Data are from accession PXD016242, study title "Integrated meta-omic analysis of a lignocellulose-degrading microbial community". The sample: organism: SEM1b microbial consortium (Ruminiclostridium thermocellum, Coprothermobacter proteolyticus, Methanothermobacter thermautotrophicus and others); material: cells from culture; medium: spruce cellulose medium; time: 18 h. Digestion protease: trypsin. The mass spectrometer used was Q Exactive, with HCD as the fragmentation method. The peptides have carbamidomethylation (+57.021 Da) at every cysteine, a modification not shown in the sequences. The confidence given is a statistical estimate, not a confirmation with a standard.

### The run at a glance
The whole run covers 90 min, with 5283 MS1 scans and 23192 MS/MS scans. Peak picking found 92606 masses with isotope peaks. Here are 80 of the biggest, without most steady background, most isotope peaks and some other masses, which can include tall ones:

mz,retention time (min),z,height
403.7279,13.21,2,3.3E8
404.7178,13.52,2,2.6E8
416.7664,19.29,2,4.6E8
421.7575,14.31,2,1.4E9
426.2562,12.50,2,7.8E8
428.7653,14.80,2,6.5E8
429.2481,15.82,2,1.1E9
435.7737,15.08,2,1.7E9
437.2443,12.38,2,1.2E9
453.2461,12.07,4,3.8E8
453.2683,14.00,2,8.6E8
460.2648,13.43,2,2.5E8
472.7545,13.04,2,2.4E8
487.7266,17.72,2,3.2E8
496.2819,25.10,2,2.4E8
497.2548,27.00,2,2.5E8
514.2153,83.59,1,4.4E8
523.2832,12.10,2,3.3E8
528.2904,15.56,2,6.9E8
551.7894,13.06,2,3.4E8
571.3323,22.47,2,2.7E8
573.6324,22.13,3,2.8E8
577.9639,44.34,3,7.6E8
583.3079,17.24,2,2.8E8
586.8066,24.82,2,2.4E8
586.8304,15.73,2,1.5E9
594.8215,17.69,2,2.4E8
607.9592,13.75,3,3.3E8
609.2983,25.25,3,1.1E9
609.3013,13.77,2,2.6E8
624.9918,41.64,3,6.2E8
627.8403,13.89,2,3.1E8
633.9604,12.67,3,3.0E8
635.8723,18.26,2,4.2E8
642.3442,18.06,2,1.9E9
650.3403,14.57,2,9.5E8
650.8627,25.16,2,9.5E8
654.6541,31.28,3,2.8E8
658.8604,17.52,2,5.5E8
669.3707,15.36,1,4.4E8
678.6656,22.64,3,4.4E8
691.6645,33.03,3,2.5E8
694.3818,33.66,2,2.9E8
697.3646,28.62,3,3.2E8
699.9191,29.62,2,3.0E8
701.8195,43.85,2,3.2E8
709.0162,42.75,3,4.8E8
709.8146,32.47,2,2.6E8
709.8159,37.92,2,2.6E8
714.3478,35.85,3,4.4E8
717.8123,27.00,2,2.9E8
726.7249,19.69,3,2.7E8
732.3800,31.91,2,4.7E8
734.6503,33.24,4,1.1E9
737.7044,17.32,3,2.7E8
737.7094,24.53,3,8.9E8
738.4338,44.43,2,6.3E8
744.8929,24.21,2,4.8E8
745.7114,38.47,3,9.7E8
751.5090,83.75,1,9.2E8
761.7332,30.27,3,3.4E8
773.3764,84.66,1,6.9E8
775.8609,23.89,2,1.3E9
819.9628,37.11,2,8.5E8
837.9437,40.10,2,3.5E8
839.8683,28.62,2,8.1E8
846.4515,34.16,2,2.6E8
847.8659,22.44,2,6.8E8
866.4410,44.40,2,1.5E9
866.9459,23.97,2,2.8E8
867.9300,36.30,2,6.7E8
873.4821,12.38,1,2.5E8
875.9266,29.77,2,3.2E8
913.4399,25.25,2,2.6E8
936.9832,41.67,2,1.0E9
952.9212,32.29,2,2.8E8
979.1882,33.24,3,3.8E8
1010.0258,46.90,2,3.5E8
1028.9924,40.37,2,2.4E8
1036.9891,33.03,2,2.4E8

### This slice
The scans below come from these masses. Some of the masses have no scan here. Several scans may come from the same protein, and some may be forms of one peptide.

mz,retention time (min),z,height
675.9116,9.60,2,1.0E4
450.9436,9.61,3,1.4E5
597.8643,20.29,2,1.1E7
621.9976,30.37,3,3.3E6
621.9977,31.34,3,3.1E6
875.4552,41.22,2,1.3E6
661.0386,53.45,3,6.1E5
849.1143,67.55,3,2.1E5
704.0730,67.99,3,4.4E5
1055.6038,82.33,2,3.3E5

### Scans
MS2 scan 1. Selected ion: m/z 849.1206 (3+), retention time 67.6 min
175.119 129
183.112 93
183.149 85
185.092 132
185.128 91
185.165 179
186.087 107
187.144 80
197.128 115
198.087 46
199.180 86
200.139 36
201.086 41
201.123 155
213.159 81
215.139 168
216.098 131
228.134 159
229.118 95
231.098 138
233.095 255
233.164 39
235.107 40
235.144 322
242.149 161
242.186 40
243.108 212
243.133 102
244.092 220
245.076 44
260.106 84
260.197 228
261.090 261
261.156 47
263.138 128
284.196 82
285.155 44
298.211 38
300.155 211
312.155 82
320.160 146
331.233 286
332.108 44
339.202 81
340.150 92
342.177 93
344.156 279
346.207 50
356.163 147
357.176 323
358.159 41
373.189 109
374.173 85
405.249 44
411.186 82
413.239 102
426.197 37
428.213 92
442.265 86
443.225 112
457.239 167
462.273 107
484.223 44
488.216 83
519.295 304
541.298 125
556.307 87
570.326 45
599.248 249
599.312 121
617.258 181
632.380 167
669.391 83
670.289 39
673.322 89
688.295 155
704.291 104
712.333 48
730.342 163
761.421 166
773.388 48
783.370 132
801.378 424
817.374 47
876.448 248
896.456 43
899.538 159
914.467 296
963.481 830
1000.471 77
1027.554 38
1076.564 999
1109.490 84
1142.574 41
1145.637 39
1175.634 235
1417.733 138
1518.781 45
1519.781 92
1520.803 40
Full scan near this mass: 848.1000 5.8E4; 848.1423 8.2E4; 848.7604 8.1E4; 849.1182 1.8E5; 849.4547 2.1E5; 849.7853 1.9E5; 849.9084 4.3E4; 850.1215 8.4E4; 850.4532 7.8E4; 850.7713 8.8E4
Peaks accounted for:
* 260.197 = y2
* 261.090 = b2
* 374.173 = b3
* 617.258 = b5
* 730.342 = b6
* 801.378 = b7
* 914.467 = b8
* 1027.554 = b9
* 242.186 = y2-H2O
* 356.163 = b3-H2O
* 484.223 = b4-H2O
* 599.248 = b5-H2O
* 712.333 = b6-H2O
* 783.370 = b7-H2O
* 896.456 = b8-H2O
* 233.095 = a2
* 773.388 = a7
Leading candidate: EMLQDIAILTGGQ(+0.98)VISDELGLSLK picked at isotope +1
P(correct): 0.75
Close rivals: EMLQDIAILTGGQVISDELGLSLK picked at isotope +2 (prob. 0.15)

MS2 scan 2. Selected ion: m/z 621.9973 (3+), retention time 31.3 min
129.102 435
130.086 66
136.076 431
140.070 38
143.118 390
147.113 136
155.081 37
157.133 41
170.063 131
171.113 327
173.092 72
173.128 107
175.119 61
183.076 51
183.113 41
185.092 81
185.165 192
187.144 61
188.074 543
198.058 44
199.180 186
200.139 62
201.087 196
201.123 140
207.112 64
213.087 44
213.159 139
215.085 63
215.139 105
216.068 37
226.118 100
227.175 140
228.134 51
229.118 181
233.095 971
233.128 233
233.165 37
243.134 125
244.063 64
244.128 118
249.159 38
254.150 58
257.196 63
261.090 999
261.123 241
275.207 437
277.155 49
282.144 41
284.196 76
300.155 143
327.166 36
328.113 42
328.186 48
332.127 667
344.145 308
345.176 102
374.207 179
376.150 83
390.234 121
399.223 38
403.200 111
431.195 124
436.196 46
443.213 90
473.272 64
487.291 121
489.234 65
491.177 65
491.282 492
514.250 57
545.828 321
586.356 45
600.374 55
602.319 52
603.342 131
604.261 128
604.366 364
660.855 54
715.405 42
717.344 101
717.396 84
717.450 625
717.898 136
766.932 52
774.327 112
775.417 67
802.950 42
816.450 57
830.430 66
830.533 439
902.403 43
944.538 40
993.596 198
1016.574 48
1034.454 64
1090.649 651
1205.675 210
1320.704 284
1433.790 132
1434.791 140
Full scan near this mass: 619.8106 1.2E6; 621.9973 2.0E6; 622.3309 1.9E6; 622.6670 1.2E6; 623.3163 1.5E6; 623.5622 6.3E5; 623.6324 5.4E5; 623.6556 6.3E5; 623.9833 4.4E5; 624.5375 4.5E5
Peaks accounted for:
* 147.113 = y1
* 275.207 = y2
* 390.234 = y3
* 491.282 = y4
* 604.366 = y5
* 717.450 = y6
* 830.533 = y7
* 993.596 = y8
* 1090.649 = y9
* 545.828 = y9++
* 1205.675 = y10
* 603.342 = y10++
* 1320.704 = y11
* 660.855 = y11++
* 1433.790 = y12
* 717.396 = y12++
* 766.932 = y13++
* 261.090 = b2
* 332.127 = b3
* 431.195 = b4
* 774.327 = b7
* 1034.454 = b9
* 129.102 = y1-H2O
* 130.086 = y1-NH3
* 257.196 = y2-H2O
* 473.272 = y4-H2O
* 586.356 = y5-H2O
* 233.095 = a2
* 403.200 = a4
* 143.118 = internal-AV-CO
* 171.113 = internal-AV
* 173.092 = internal-EA-CO
* 183.076 = internal-EA-H2O
* 185.092 = internal-DP-CO
* 185.165 = internal-VI-CO
* 187.144 = internal-IT-CO
* 199.180 = internal-IL-CO
* 201.087 = internal-EA
* 201.123 = internal-ID-CO
* 213.087 = internal-DP
* 213.159 = internal-VI
* 215.139 = internal-IT
* 227.175 = internal-IL
* 229.118 = internal-ID
* 233.128 = internal-PY-CO
* 244.128 = internal-DK
* 249.159 = internal-YI-CO
* 261.123 = internal-PY
* 277.155 = internal-YI
* 282.144 = internal-EAV-H2O
* 284.196 = internal-AVI
* 300.155 = internal-EAV
* 327.166 = internal-TDK-H2O
* 328.113 = internal-DDP
* 328.186 = internal-VID
* 344.145 = internal-IDD
* 345.176 = internal-TDK
* 374.207 = internal-PYI
* 376.150 = internal-DPY
* 399.223 = internal-AVID
* 443.213 = internal-VIDD
* 487.291 = internal-PYIL
* 489.234 = internal-DPYI
* 491.177 = internal-DDPY
* 600.374 = internal-PYILI
* 136.076 = imm Y
* 717.898 = y12++ M+1
* 1434.791 = y12 M+1
Leading candidate: MEAVIDDPYILITDKK
P(correct): 0.80
Close rivals: MEAVLDDPYILITDKK (prob. 0.20)

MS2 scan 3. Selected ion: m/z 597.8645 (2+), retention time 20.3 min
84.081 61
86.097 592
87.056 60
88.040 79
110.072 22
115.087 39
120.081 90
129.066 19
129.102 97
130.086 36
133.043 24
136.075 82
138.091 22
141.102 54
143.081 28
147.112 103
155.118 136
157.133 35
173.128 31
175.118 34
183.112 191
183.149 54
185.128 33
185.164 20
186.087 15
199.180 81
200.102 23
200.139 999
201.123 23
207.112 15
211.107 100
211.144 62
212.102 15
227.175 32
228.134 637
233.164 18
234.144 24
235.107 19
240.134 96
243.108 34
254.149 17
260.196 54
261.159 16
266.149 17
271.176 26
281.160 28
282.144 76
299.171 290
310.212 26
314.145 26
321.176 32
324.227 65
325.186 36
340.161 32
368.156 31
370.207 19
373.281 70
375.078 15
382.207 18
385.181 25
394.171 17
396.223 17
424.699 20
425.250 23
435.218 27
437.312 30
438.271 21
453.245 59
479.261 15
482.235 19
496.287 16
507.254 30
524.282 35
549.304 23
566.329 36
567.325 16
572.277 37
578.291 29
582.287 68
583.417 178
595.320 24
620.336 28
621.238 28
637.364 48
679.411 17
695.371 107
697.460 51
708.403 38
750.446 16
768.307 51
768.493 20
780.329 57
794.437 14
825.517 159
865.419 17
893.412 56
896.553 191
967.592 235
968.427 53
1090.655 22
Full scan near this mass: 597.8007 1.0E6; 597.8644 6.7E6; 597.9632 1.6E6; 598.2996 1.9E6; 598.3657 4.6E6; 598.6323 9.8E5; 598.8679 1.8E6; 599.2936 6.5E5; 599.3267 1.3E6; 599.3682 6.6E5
Peaks accounted for:
* 147.112 = y1
* 260.196 = y2
* 373.281 = y3
* 583.417 = y5
* 697.460 = y6
* 768.493 = y7
* 825.517 = y8
* 896.553 = y9
* 967.592 = y10
* 228.134 = b2
* 299.171 = b3
* 370.207 = b4
* 129.102 = y1-H2O
* 130.086 = y1-NH3
* 211.107 = b2-NH3
* 281.160 = b3-H2O
* 282.144 = b3-NH3
* 87.056 = a1
* 200.139 = a2
* 271.176 = a3
* 115.087 = internal-AA-CO
* 129.066 = internal-AG
* 143.081 = internal-AA
* 157.133 = internal-LA-CO
* 183.149 = internal-PI-CO
* 185.128 = internal-LA
* 186.087 = internal-AN
* 199.180 = internal-II-CO
* 200.102 = internal-AAG
* 211.144 = internal-PI
* 212.102 = internal-NP
* 227.175 = internal-II
* 243.108 = internal-GAN
* 314.145 = internal-AGAN
* 324.227 = internal-PII
* 325.186 = internal-NPI
* 340.161 = internal-GANP
* 396.223 = internal-ANPI
* 437.312 = internal-PIIL
* 438.271 = internal-NPII
* 84.081 = imm K-NH3
* 86.097 = imm L/I
Leading candidate: NLAAGANPIILK
P(correct): 0.99

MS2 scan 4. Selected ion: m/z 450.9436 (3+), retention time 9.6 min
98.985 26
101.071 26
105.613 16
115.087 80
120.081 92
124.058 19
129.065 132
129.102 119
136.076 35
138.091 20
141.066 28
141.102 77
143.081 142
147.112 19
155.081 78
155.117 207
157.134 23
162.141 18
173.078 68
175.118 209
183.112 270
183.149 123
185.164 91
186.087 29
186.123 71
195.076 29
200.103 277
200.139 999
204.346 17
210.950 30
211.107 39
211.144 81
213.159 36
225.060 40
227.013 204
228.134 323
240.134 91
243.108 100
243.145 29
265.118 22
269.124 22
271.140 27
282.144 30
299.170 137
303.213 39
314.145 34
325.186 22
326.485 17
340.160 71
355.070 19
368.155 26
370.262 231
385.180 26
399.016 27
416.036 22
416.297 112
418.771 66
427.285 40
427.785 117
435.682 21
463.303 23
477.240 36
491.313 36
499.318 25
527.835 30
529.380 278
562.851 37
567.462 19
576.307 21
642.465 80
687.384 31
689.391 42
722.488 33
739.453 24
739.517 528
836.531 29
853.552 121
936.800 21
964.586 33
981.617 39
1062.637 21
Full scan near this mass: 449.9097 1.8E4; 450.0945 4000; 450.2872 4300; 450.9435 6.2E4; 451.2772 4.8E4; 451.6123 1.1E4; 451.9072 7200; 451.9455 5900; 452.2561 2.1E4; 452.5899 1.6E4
Compared with scan 3, the neutral mass is about 156.09 Da heavier. Shared peaks include that scan's b2 and b3. Shifted by that mass: that scan's y1 to 303.213 (y2 here), y2 to 416.297 (y3 here), y3 to 529.380 (y4 here), y5 to 739.517 (y6 here), y6 to 853.552 (y7 here).
Peaks accounted for:
* 175.118 = y1
* 303.213 = y2
* 416.297 = y3
* 529.380 = y4
* 642.465 = y5
* 739.517 = y6
* 370.262 = y6++
* 853.552 = y7
* 427.285 = y7++
* 981.617 = y9
* 491.313 = y9++
* 228.134 = b2
* 299.170 = b3
* 722.488 = y6-NH3
* 836.531 = y7-NH3
* 418.771 = y7-NH3++
* 964.586 = y9-NH3
* 211.107 = b2-NH3
* 282.144 = b3-NH3
* 200.139 = a2
* 101.071 = internal-AG-CO
* 115.087 = internal-AA-CO
* 129.065 = internal-AG
* 143.081 = internal-AA
* 183.149 = internal-PI-CO
* 186.087 = internal-AN
* 200.103 = internal-AAG
* 211.144 = internal-PI
* 243.108 = internal-GAN
* 271.140 = internal-AAGA
* 314.145 = internal-AGAN
* 325.186 = internal-NPI
* 340.160 = internal-GANP
Leading candidate: NLAAGANPIILKR
P(correct): 0.99

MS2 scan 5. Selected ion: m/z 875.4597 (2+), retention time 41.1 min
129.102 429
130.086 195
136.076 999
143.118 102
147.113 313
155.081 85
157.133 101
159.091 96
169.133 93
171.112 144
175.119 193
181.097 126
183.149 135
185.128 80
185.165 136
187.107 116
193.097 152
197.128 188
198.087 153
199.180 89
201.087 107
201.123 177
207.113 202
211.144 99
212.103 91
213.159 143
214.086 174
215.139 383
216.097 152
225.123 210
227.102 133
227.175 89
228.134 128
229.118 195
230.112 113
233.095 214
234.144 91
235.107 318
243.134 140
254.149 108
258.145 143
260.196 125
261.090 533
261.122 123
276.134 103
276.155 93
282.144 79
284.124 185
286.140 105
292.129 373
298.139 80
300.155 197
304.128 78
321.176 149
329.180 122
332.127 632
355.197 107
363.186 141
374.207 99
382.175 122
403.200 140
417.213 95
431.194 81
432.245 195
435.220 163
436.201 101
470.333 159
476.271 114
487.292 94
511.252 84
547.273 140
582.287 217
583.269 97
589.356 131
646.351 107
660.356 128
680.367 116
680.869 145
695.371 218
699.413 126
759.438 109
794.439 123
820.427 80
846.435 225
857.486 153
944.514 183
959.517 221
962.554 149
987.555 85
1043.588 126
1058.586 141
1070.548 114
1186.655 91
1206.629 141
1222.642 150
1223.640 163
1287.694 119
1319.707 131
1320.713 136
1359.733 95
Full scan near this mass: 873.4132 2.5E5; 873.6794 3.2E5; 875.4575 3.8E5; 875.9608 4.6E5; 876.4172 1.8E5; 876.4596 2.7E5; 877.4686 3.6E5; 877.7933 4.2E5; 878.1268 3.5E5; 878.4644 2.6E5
Peaks accounted for: nothing assigned
Leading candidate: no reliable match

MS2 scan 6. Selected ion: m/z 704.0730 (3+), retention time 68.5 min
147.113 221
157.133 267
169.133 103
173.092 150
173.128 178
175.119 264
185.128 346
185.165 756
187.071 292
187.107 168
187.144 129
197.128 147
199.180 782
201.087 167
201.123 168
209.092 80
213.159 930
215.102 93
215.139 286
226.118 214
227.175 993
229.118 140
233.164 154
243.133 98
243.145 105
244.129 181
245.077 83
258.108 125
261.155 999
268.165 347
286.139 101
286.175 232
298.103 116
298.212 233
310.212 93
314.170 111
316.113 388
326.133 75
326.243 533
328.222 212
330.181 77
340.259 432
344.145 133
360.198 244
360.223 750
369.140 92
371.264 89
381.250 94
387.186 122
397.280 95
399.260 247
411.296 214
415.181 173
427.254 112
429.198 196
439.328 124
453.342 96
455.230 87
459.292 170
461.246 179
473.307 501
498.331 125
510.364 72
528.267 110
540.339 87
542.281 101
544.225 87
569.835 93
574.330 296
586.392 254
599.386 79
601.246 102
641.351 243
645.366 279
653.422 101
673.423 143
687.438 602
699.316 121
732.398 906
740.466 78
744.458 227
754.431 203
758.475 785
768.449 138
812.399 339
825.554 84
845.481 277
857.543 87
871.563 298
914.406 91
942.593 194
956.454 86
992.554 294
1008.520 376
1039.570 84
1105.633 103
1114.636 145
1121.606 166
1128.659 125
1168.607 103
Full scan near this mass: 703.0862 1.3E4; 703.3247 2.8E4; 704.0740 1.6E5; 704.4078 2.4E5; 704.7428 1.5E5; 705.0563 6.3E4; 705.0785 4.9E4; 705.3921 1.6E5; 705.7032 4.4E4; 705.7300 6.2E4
Peaks accounted for:
* 147.113 = y1
* 261.155 = y2
* 360.223 = y3
* 473.307 = y4
* 586.392 = y5
* 687.438 = y6
* 758.475 = y7
* 871.563 = y8
* 942.593 = y9
* 1128.659 = y11
* 213.159 = b2
* 326.243 = b3
* 439.328 = b4
* 510.364 = b5
* 754.431 = b7
* 1039.570 = b10
* 1168.607 = b11
* 243.145 = y2-H2O
* 244.129 = y2-NH3
* 740.466 = y7-H2O
* 185.165 = a2
* 258.108 = internal-GEA
* 268.165 = internal-LAT-H2O
* 286.139 = internal-VEG
* 286.175 = internal-LAT
* 298.103 = internal-AED-H2O
* 298.212 = internal-IIA
* 310.212 = internal-TLL-H2O
* 314.170 = internal-IAE
* 316.113 = internal-AED
* 326.133 = internal-EDV-H2O
* 328.222 = internal-TLL
* 344.145 = internal-EDV
* 397.280 = internal-VIIA
* 399.260 = internal-LATL
* 415.181 = internal-AEDV
* 427.254 = internal-IIAE
* 429.198 = internal-IAED
Leading candidate: LVIIAEDVEGEALATLLVNK
P(correct): 0.85

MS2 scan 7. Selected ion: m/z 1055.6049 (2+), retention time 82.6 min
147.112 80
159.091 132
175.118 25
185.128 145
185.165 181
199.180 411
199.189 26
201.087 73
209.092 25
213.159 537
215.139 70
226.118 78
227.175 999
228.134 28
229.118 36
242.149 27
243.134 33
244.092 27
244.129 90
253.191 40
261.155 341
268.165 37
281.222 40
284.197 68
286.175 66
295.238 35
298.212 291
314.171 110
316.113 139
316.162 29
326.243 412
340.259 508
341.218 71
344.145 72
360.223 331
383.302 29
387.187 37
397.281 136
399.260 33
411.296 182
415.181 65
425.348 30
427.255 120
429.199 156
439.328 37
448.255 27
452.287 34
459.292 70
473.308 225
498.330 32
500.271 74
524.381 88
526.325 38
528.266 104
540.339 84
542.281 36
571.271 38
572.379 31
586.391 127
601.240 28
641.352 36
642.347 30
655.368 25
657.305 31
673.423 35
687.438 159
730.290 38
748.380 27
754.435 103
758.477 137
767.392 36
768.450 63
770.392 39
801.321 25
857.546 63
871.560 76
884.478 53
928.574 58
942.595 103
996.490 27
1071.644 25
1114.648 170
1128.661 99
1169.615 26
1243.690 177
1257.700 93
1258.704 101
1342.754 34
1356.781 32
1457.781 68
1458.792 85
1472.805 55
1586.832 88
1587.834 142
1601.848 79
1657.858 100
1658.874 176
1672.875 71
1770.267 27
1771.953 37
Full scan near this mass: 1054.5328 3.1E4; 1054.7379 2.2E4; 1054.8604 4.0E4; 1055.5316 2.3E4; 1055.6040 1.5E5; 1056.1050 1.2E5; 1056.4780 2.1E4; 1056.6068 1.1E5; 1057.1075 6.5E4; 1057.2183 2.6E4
Peaks accounted for:
* 147.112 = y1
* 261.155 = y2
* 360.223 = y3
* 473.308 = y4
* 586.391 = y5
* 687.438 = y6
* 758.477 = y7
* 871.560 = y8
* 942.595 = y9
* 1114.648 = y11
* 1243.690 = y12
* 1342.754 = y13
* 1457.781 = y14
* 1586.832 = y15
* 1657.858 = y16
* 227.175 = b2
* 340.259 = b3
* 524.381 = b5
* 768.450 = b7
* 244.129 = y2-NH3
* 199.180 = a2
* 185.128 = internal-IA
* 185.165 = internal-IV-CO
* 201.087 = internal-AE
* 213.159 = internal-IV
* 215.139 = internal-TL
* 229.118 = internal-VE
* 244.092 = internal-GDA
* 268.165 = internal-LAT-H2O
* 286.175 = internal-LAT
* 298.212 = internal-IIA
* 314.171 = internal-IAE
* 316.113 = internal-AED
* 326.243 = internal-LIV
* 344.145 = internal-EDV
* 399.260 = internal-LATL
* 411.296 = internal-LIIA
* 415.181 = internal-AEDV
* 427.255 = internal-IIAE
* 429.199 = internal-IAED
* 1458.792 = y14 M+1
* 1587.834 = y15 M+1
* 1658.874 = y16 M+1
Leading candidate: LLIIAEDVEGDALATLIVNK
P(correct): 0.99

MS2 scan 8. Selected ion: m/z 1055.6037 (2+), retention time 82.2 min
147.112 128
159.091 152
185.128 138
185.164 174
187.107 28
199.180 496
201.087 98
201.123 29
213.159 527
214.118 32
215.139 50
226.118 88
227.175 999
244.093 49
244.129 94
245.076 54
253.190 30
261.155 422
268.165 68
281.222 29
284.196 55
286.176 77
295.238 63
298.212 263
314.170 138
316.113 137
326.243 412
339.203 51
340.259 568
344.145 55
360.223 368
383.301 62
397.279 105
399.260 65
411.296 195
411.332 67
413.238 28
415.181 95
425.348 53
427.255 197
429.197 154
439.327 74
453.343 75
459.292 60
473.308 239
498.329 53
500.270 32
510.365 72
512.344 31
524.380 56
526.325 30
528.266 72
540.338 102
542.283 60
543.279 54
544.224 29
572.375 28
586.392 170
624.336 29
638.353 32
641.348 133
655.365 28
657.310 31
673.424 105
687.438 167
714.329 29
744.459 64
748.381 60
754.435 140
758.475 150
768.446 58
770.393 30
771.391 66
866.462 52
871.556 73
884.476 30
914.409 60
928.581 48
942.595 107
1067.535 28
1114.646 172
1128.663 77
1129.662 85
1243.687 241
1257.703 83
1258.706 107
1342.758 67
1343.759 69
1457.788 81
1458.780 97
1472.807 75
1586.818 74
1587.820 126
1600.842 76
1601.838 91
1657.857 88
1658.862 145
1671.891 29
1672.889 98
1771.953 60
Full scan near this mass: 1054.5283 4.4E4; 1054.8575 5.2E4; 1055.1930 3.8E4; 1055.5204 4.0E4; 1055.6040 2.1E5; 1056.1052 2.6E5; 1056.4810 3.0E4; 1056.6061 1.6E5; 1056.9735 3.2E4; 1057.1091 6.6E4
Same precursor as scan 7 and at about the same time. Recurring here: scan 7's y8, y9, y11, y12, y13, y14, y15 and y16.
Peaks accounted for:
* 147.112 = y1
* 261.155 = y2
* 360.223 = y3
* 473.308 = y4
* 586.392 = y5
* 687.438 = y6
* 758.475 = y7
* 871.556 = y8
* 942.595 = y9
* 1114.646 = y11
* 1243.687 = y12
* 1342.758 = y13
* 1457.788 = y14
* 1586.818 = y15
* 1657.857 = y16
* 227.175 = b2
* 340.259 = b3
* 453.343 = b4
* 524.380 = b5
* 768.446 = b7
* 244.129 = y2-NH3
* 199.180 = a2
* 425.348 = a4
* 185.128 = internal-IA
* 185.164 = internal-IV-CO
* 201.087 = internal-AE
* 213.159 = internal-IV
* 214.118 = internal-VN
* 215.139 = internal-TL
* 244.093 = internal-GDA
* 245.076 = internal-ED
* 268.165 = internal-LAT-H2O
* 286.176 = internal-LAT
* 298.212 = internal-IIA
* 314.170 = internal-IAE
* 316.113 = internal-AED
* 326.243 = internal-LIV
* 344.145 = internal-EDV
* 399.260 = internal-LATL
* 411.296 = internal-LIIA
* 415.181 = internal-AEDV
* 427.255 = internal-IIAE
* 429.197 = internal-IAED
* 1343.759 = y13 M+1
* 1458.780 = y14 M+1
* 1587.820 = y15 M+1
* 1658.862 = y16 M+1
Leading candidate: LLIIAEDVEGDALATLIVNK
P(correct): 0.99

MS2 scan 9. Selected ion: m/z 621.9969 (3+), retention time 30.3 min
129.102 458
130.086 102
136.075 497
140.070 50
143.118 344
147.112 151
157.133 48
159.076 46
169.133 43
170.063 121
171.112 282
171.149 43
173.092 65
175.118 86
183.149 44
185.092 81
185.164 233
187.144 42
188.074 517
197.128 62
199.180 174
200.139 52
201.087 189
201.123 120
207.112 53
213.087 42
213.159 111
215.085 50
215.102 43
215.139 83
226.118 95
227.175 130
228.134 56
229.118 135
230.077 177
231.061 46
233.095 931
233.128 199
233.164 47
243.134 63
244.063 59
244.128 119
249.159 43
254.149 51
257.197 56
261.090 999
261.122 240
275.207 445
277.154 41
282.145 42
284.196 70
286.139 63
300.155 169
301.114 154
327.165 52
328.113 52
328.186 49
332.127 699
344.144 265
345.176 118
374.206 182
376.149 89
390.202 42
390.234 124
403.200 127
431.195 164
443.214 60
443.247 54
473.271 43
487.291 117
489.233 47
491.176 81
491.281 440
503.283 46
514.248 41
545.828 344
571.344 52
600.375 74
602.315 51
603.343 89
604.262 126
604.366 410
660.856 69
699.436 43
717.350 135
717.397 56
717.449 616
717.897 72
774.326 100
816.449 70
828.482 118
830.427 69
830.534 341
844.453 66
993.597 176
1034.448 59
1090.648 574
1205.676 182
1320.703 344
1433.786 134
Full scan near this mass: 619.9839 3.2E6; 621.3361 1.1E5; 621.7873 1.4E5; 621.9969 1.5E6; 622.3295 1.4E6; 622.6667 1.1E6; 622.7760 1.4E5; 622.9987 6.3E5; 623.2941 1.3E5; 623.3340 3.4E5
Peaks accounted for:
* 147.112 = y1
* 275.207 = y2
* 390.234 = y3
* 491.281 = y4
* 604.366 = y5
* 717.449 = y6
* 830.534 = y7
* 993.597 = y8
* 1090.648 = y9
* 545.828 = y9++
* 1205.676 = y10
* 603.343 = y10++
* 1320.703 = y11
* 660.856 = y11++
* 1433.786 = y12
* 717.397 = y12++
* 261.090 = b2
* 332.127 = b3
* 431.195 = b4
* 774.326 = b7
* 1034.448 = b9
* 129.102 = y1-H2O
* 130.086 = y1-NH3
* 257.197 = y2-H2O
* 473.271 = y4-H2O
* 699.436 = y6-H2O
* 233.095 = a2
* 403.200 = a4
* 143.118 = internal-AV-CO
* 171.112 = internal-AV
* 173.092 = internal-EA-CO
* 185.092 = internal-DP-CO
* 185.164 = internal-VI-CO
* 187.144 = internal-IT-CO
* 197.128 = internal-IT-H2O
* 199.180 = internal-IL-CO
* 201.087 = internal-EA
* 201.123 = internal-ID-CO
* 213.087 = internal-DP
* 213.159 = internal-VI
* 215.139 = internal-IT
* 227.175 = internal-IL
* 229.118 = internal-ID
* 231.061 = internal-DD
* 233.128 = internal-PY-CO
* 244.128 = internal-DK
* 249.159 = internal-YI-CO
* 261.122 = internal-PY
* 277.154 = internal-YI
* 282.145 = internal-EAV-H2O
* 284.196 = internal-AVI
* 300.155 = internal-EAV
* 327.165 = internal-TDK-H2O
* 328.113 = internal-DDP
* 328.186 = internal-VID
* 344.144 = internal-IDD
* 345.176 = internal-TDK
* 374.206 = internal-PYI
* 376.149 = internal-DPY
* 443.214 = internal-VIDD
* 443.247 = internal-LITD
* 487.291 = internal-PYIL
* 489.233 = internal-DPYI
* 491.176 = internal-DDPY
* 600.375 = internal-PYILI
* 136.075 = imm Y
* 717.897 = y12++ M+1
Leading candidate: MEAVIDDPYILITDKK
P(correct): 0.80
Close rivals: MEAVLDDPYILITDKK (prob. 0.20)

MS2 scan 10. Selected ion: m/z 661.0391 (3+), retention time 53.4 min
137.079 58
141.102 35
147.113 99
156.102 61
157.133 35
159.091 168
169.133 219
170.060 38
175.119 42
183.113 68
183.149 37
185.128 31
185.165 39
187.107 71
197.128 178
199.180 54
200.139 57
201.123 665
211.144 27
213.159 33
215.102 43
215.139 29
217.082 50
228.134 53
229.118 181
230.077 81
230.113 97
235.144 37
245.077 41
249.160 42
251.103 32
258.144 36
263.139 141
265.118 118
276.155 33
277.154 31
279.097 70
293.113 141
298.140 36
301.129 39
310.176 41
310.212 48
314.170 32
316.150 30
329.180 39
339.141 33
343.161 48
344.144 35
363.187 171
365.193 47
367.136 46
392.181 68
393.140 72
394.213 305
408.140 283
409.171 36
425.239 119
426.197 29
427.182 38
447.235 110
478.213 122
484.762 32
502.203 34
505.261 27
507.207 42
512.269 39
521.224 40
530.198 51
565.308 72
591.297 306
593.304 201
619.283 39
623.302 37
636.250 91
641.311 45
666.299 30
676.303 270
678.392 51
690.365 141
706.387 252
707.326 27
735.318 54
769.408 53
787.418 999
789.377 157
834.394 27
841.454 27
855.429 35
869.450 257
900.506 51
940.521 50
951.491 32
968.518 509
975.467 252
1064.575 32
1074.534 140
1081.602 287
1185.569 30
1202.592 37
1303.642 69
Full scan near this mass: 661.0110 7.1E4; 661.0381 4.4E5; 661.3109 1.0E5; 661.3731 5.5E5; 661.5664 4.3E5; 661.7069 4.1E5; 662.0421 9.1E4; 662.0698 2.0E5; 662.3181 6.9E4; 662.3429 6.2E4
Peaks accounted for:
* 147.113 = y1
* 276.155 = y2
* 363.187 = y3
* 478.213 = y4
* 591.297 = y5
* 690.365 = y6
* 787.418 = y7
* 394.213 = y7++
* 900.506 = y8
* 229.118 = b2
* 593.304 = b5
* 706.387 = b6
* 869.450 = b7
* 968.518 = b8
* 484.762 = b8++
* 1081.602 = b9
* 258.144 = y2-H2O
* 769.408 = y7-H2O
* 951.491 = b8-NH3
* 1064.575 = b9-NH3
* 201.123 = a2
* 565.308 = a5
* 678.392 = a6
* 841.454 = a7
* 940.521 = a8
* 169.133 = internal-PV-CO
* 183.149 = internal-IP-CO
* 185.165 = internal-VL-CO
* 197.128 = internal-PV
* 200.139 = internal-LN-CO
* 211.144 = internal-IP
* 213.159 = internal-VL
* 217.082 = internal-SE
* 228.134 = internal-LN
* 235.144 = internal-YV-CO
* 249.160 = internal-IY-CO
* 263.139 = internal-YV
* 277.154 = internal-IY
* 298.140 = internal-LDS-H2O
* 310.212 = internal-IPV
* 316.150 = internal-LDS
* 365.193 = internal-LNH
* 425.239 = internal-PVLD
* 512.269 = internal-PVLDS
* 641.311 = internal-PVLDSE
Leading candidate: DLLNHIYVLIPVLDSEK
P(correct): 0.99

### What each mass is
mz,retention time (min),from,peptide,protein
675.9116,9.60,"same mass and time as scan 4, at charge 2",NLAAGANPIILKR,groL
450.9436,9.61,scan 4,NLAAGANPIILKR,groL
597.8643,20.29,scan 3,NLAAGANPIILK,groL
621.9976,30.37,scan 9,MEAVIDDPYILITDKK (I or L uncertain),groL
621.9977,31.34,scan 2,MEAVIDDPYILITDKK (I or L uncertain),groL
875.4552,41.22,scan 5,not assigned,-
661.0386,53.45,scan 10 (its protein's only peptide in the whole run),DLLNHIYVLIPVLDSEK,Small RNA 2'-O-methyltransferase (A3DJ37) (rests on one peptide)
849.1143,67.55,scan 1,EMLQDIAILTGGQ(+0.98)VISDELGLSLK picked at isotope +1 (uncertain),groL
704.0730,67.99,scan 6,LVIIAEDVEGEALATLLVNK,groEL
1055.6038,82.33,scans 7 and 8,LLIIAEDVEGDALATLIVNK,groL

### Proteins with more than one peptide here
- Scans 1, 2, 3, 4, 7, 8 and 9: 5 peptides of Chaperonin GroEL (groL, L7VM58, Thermoclostridium stercorarium). These scans cover residues 105-117, 209-224, 245-264 and 285-308 of its 536 residues.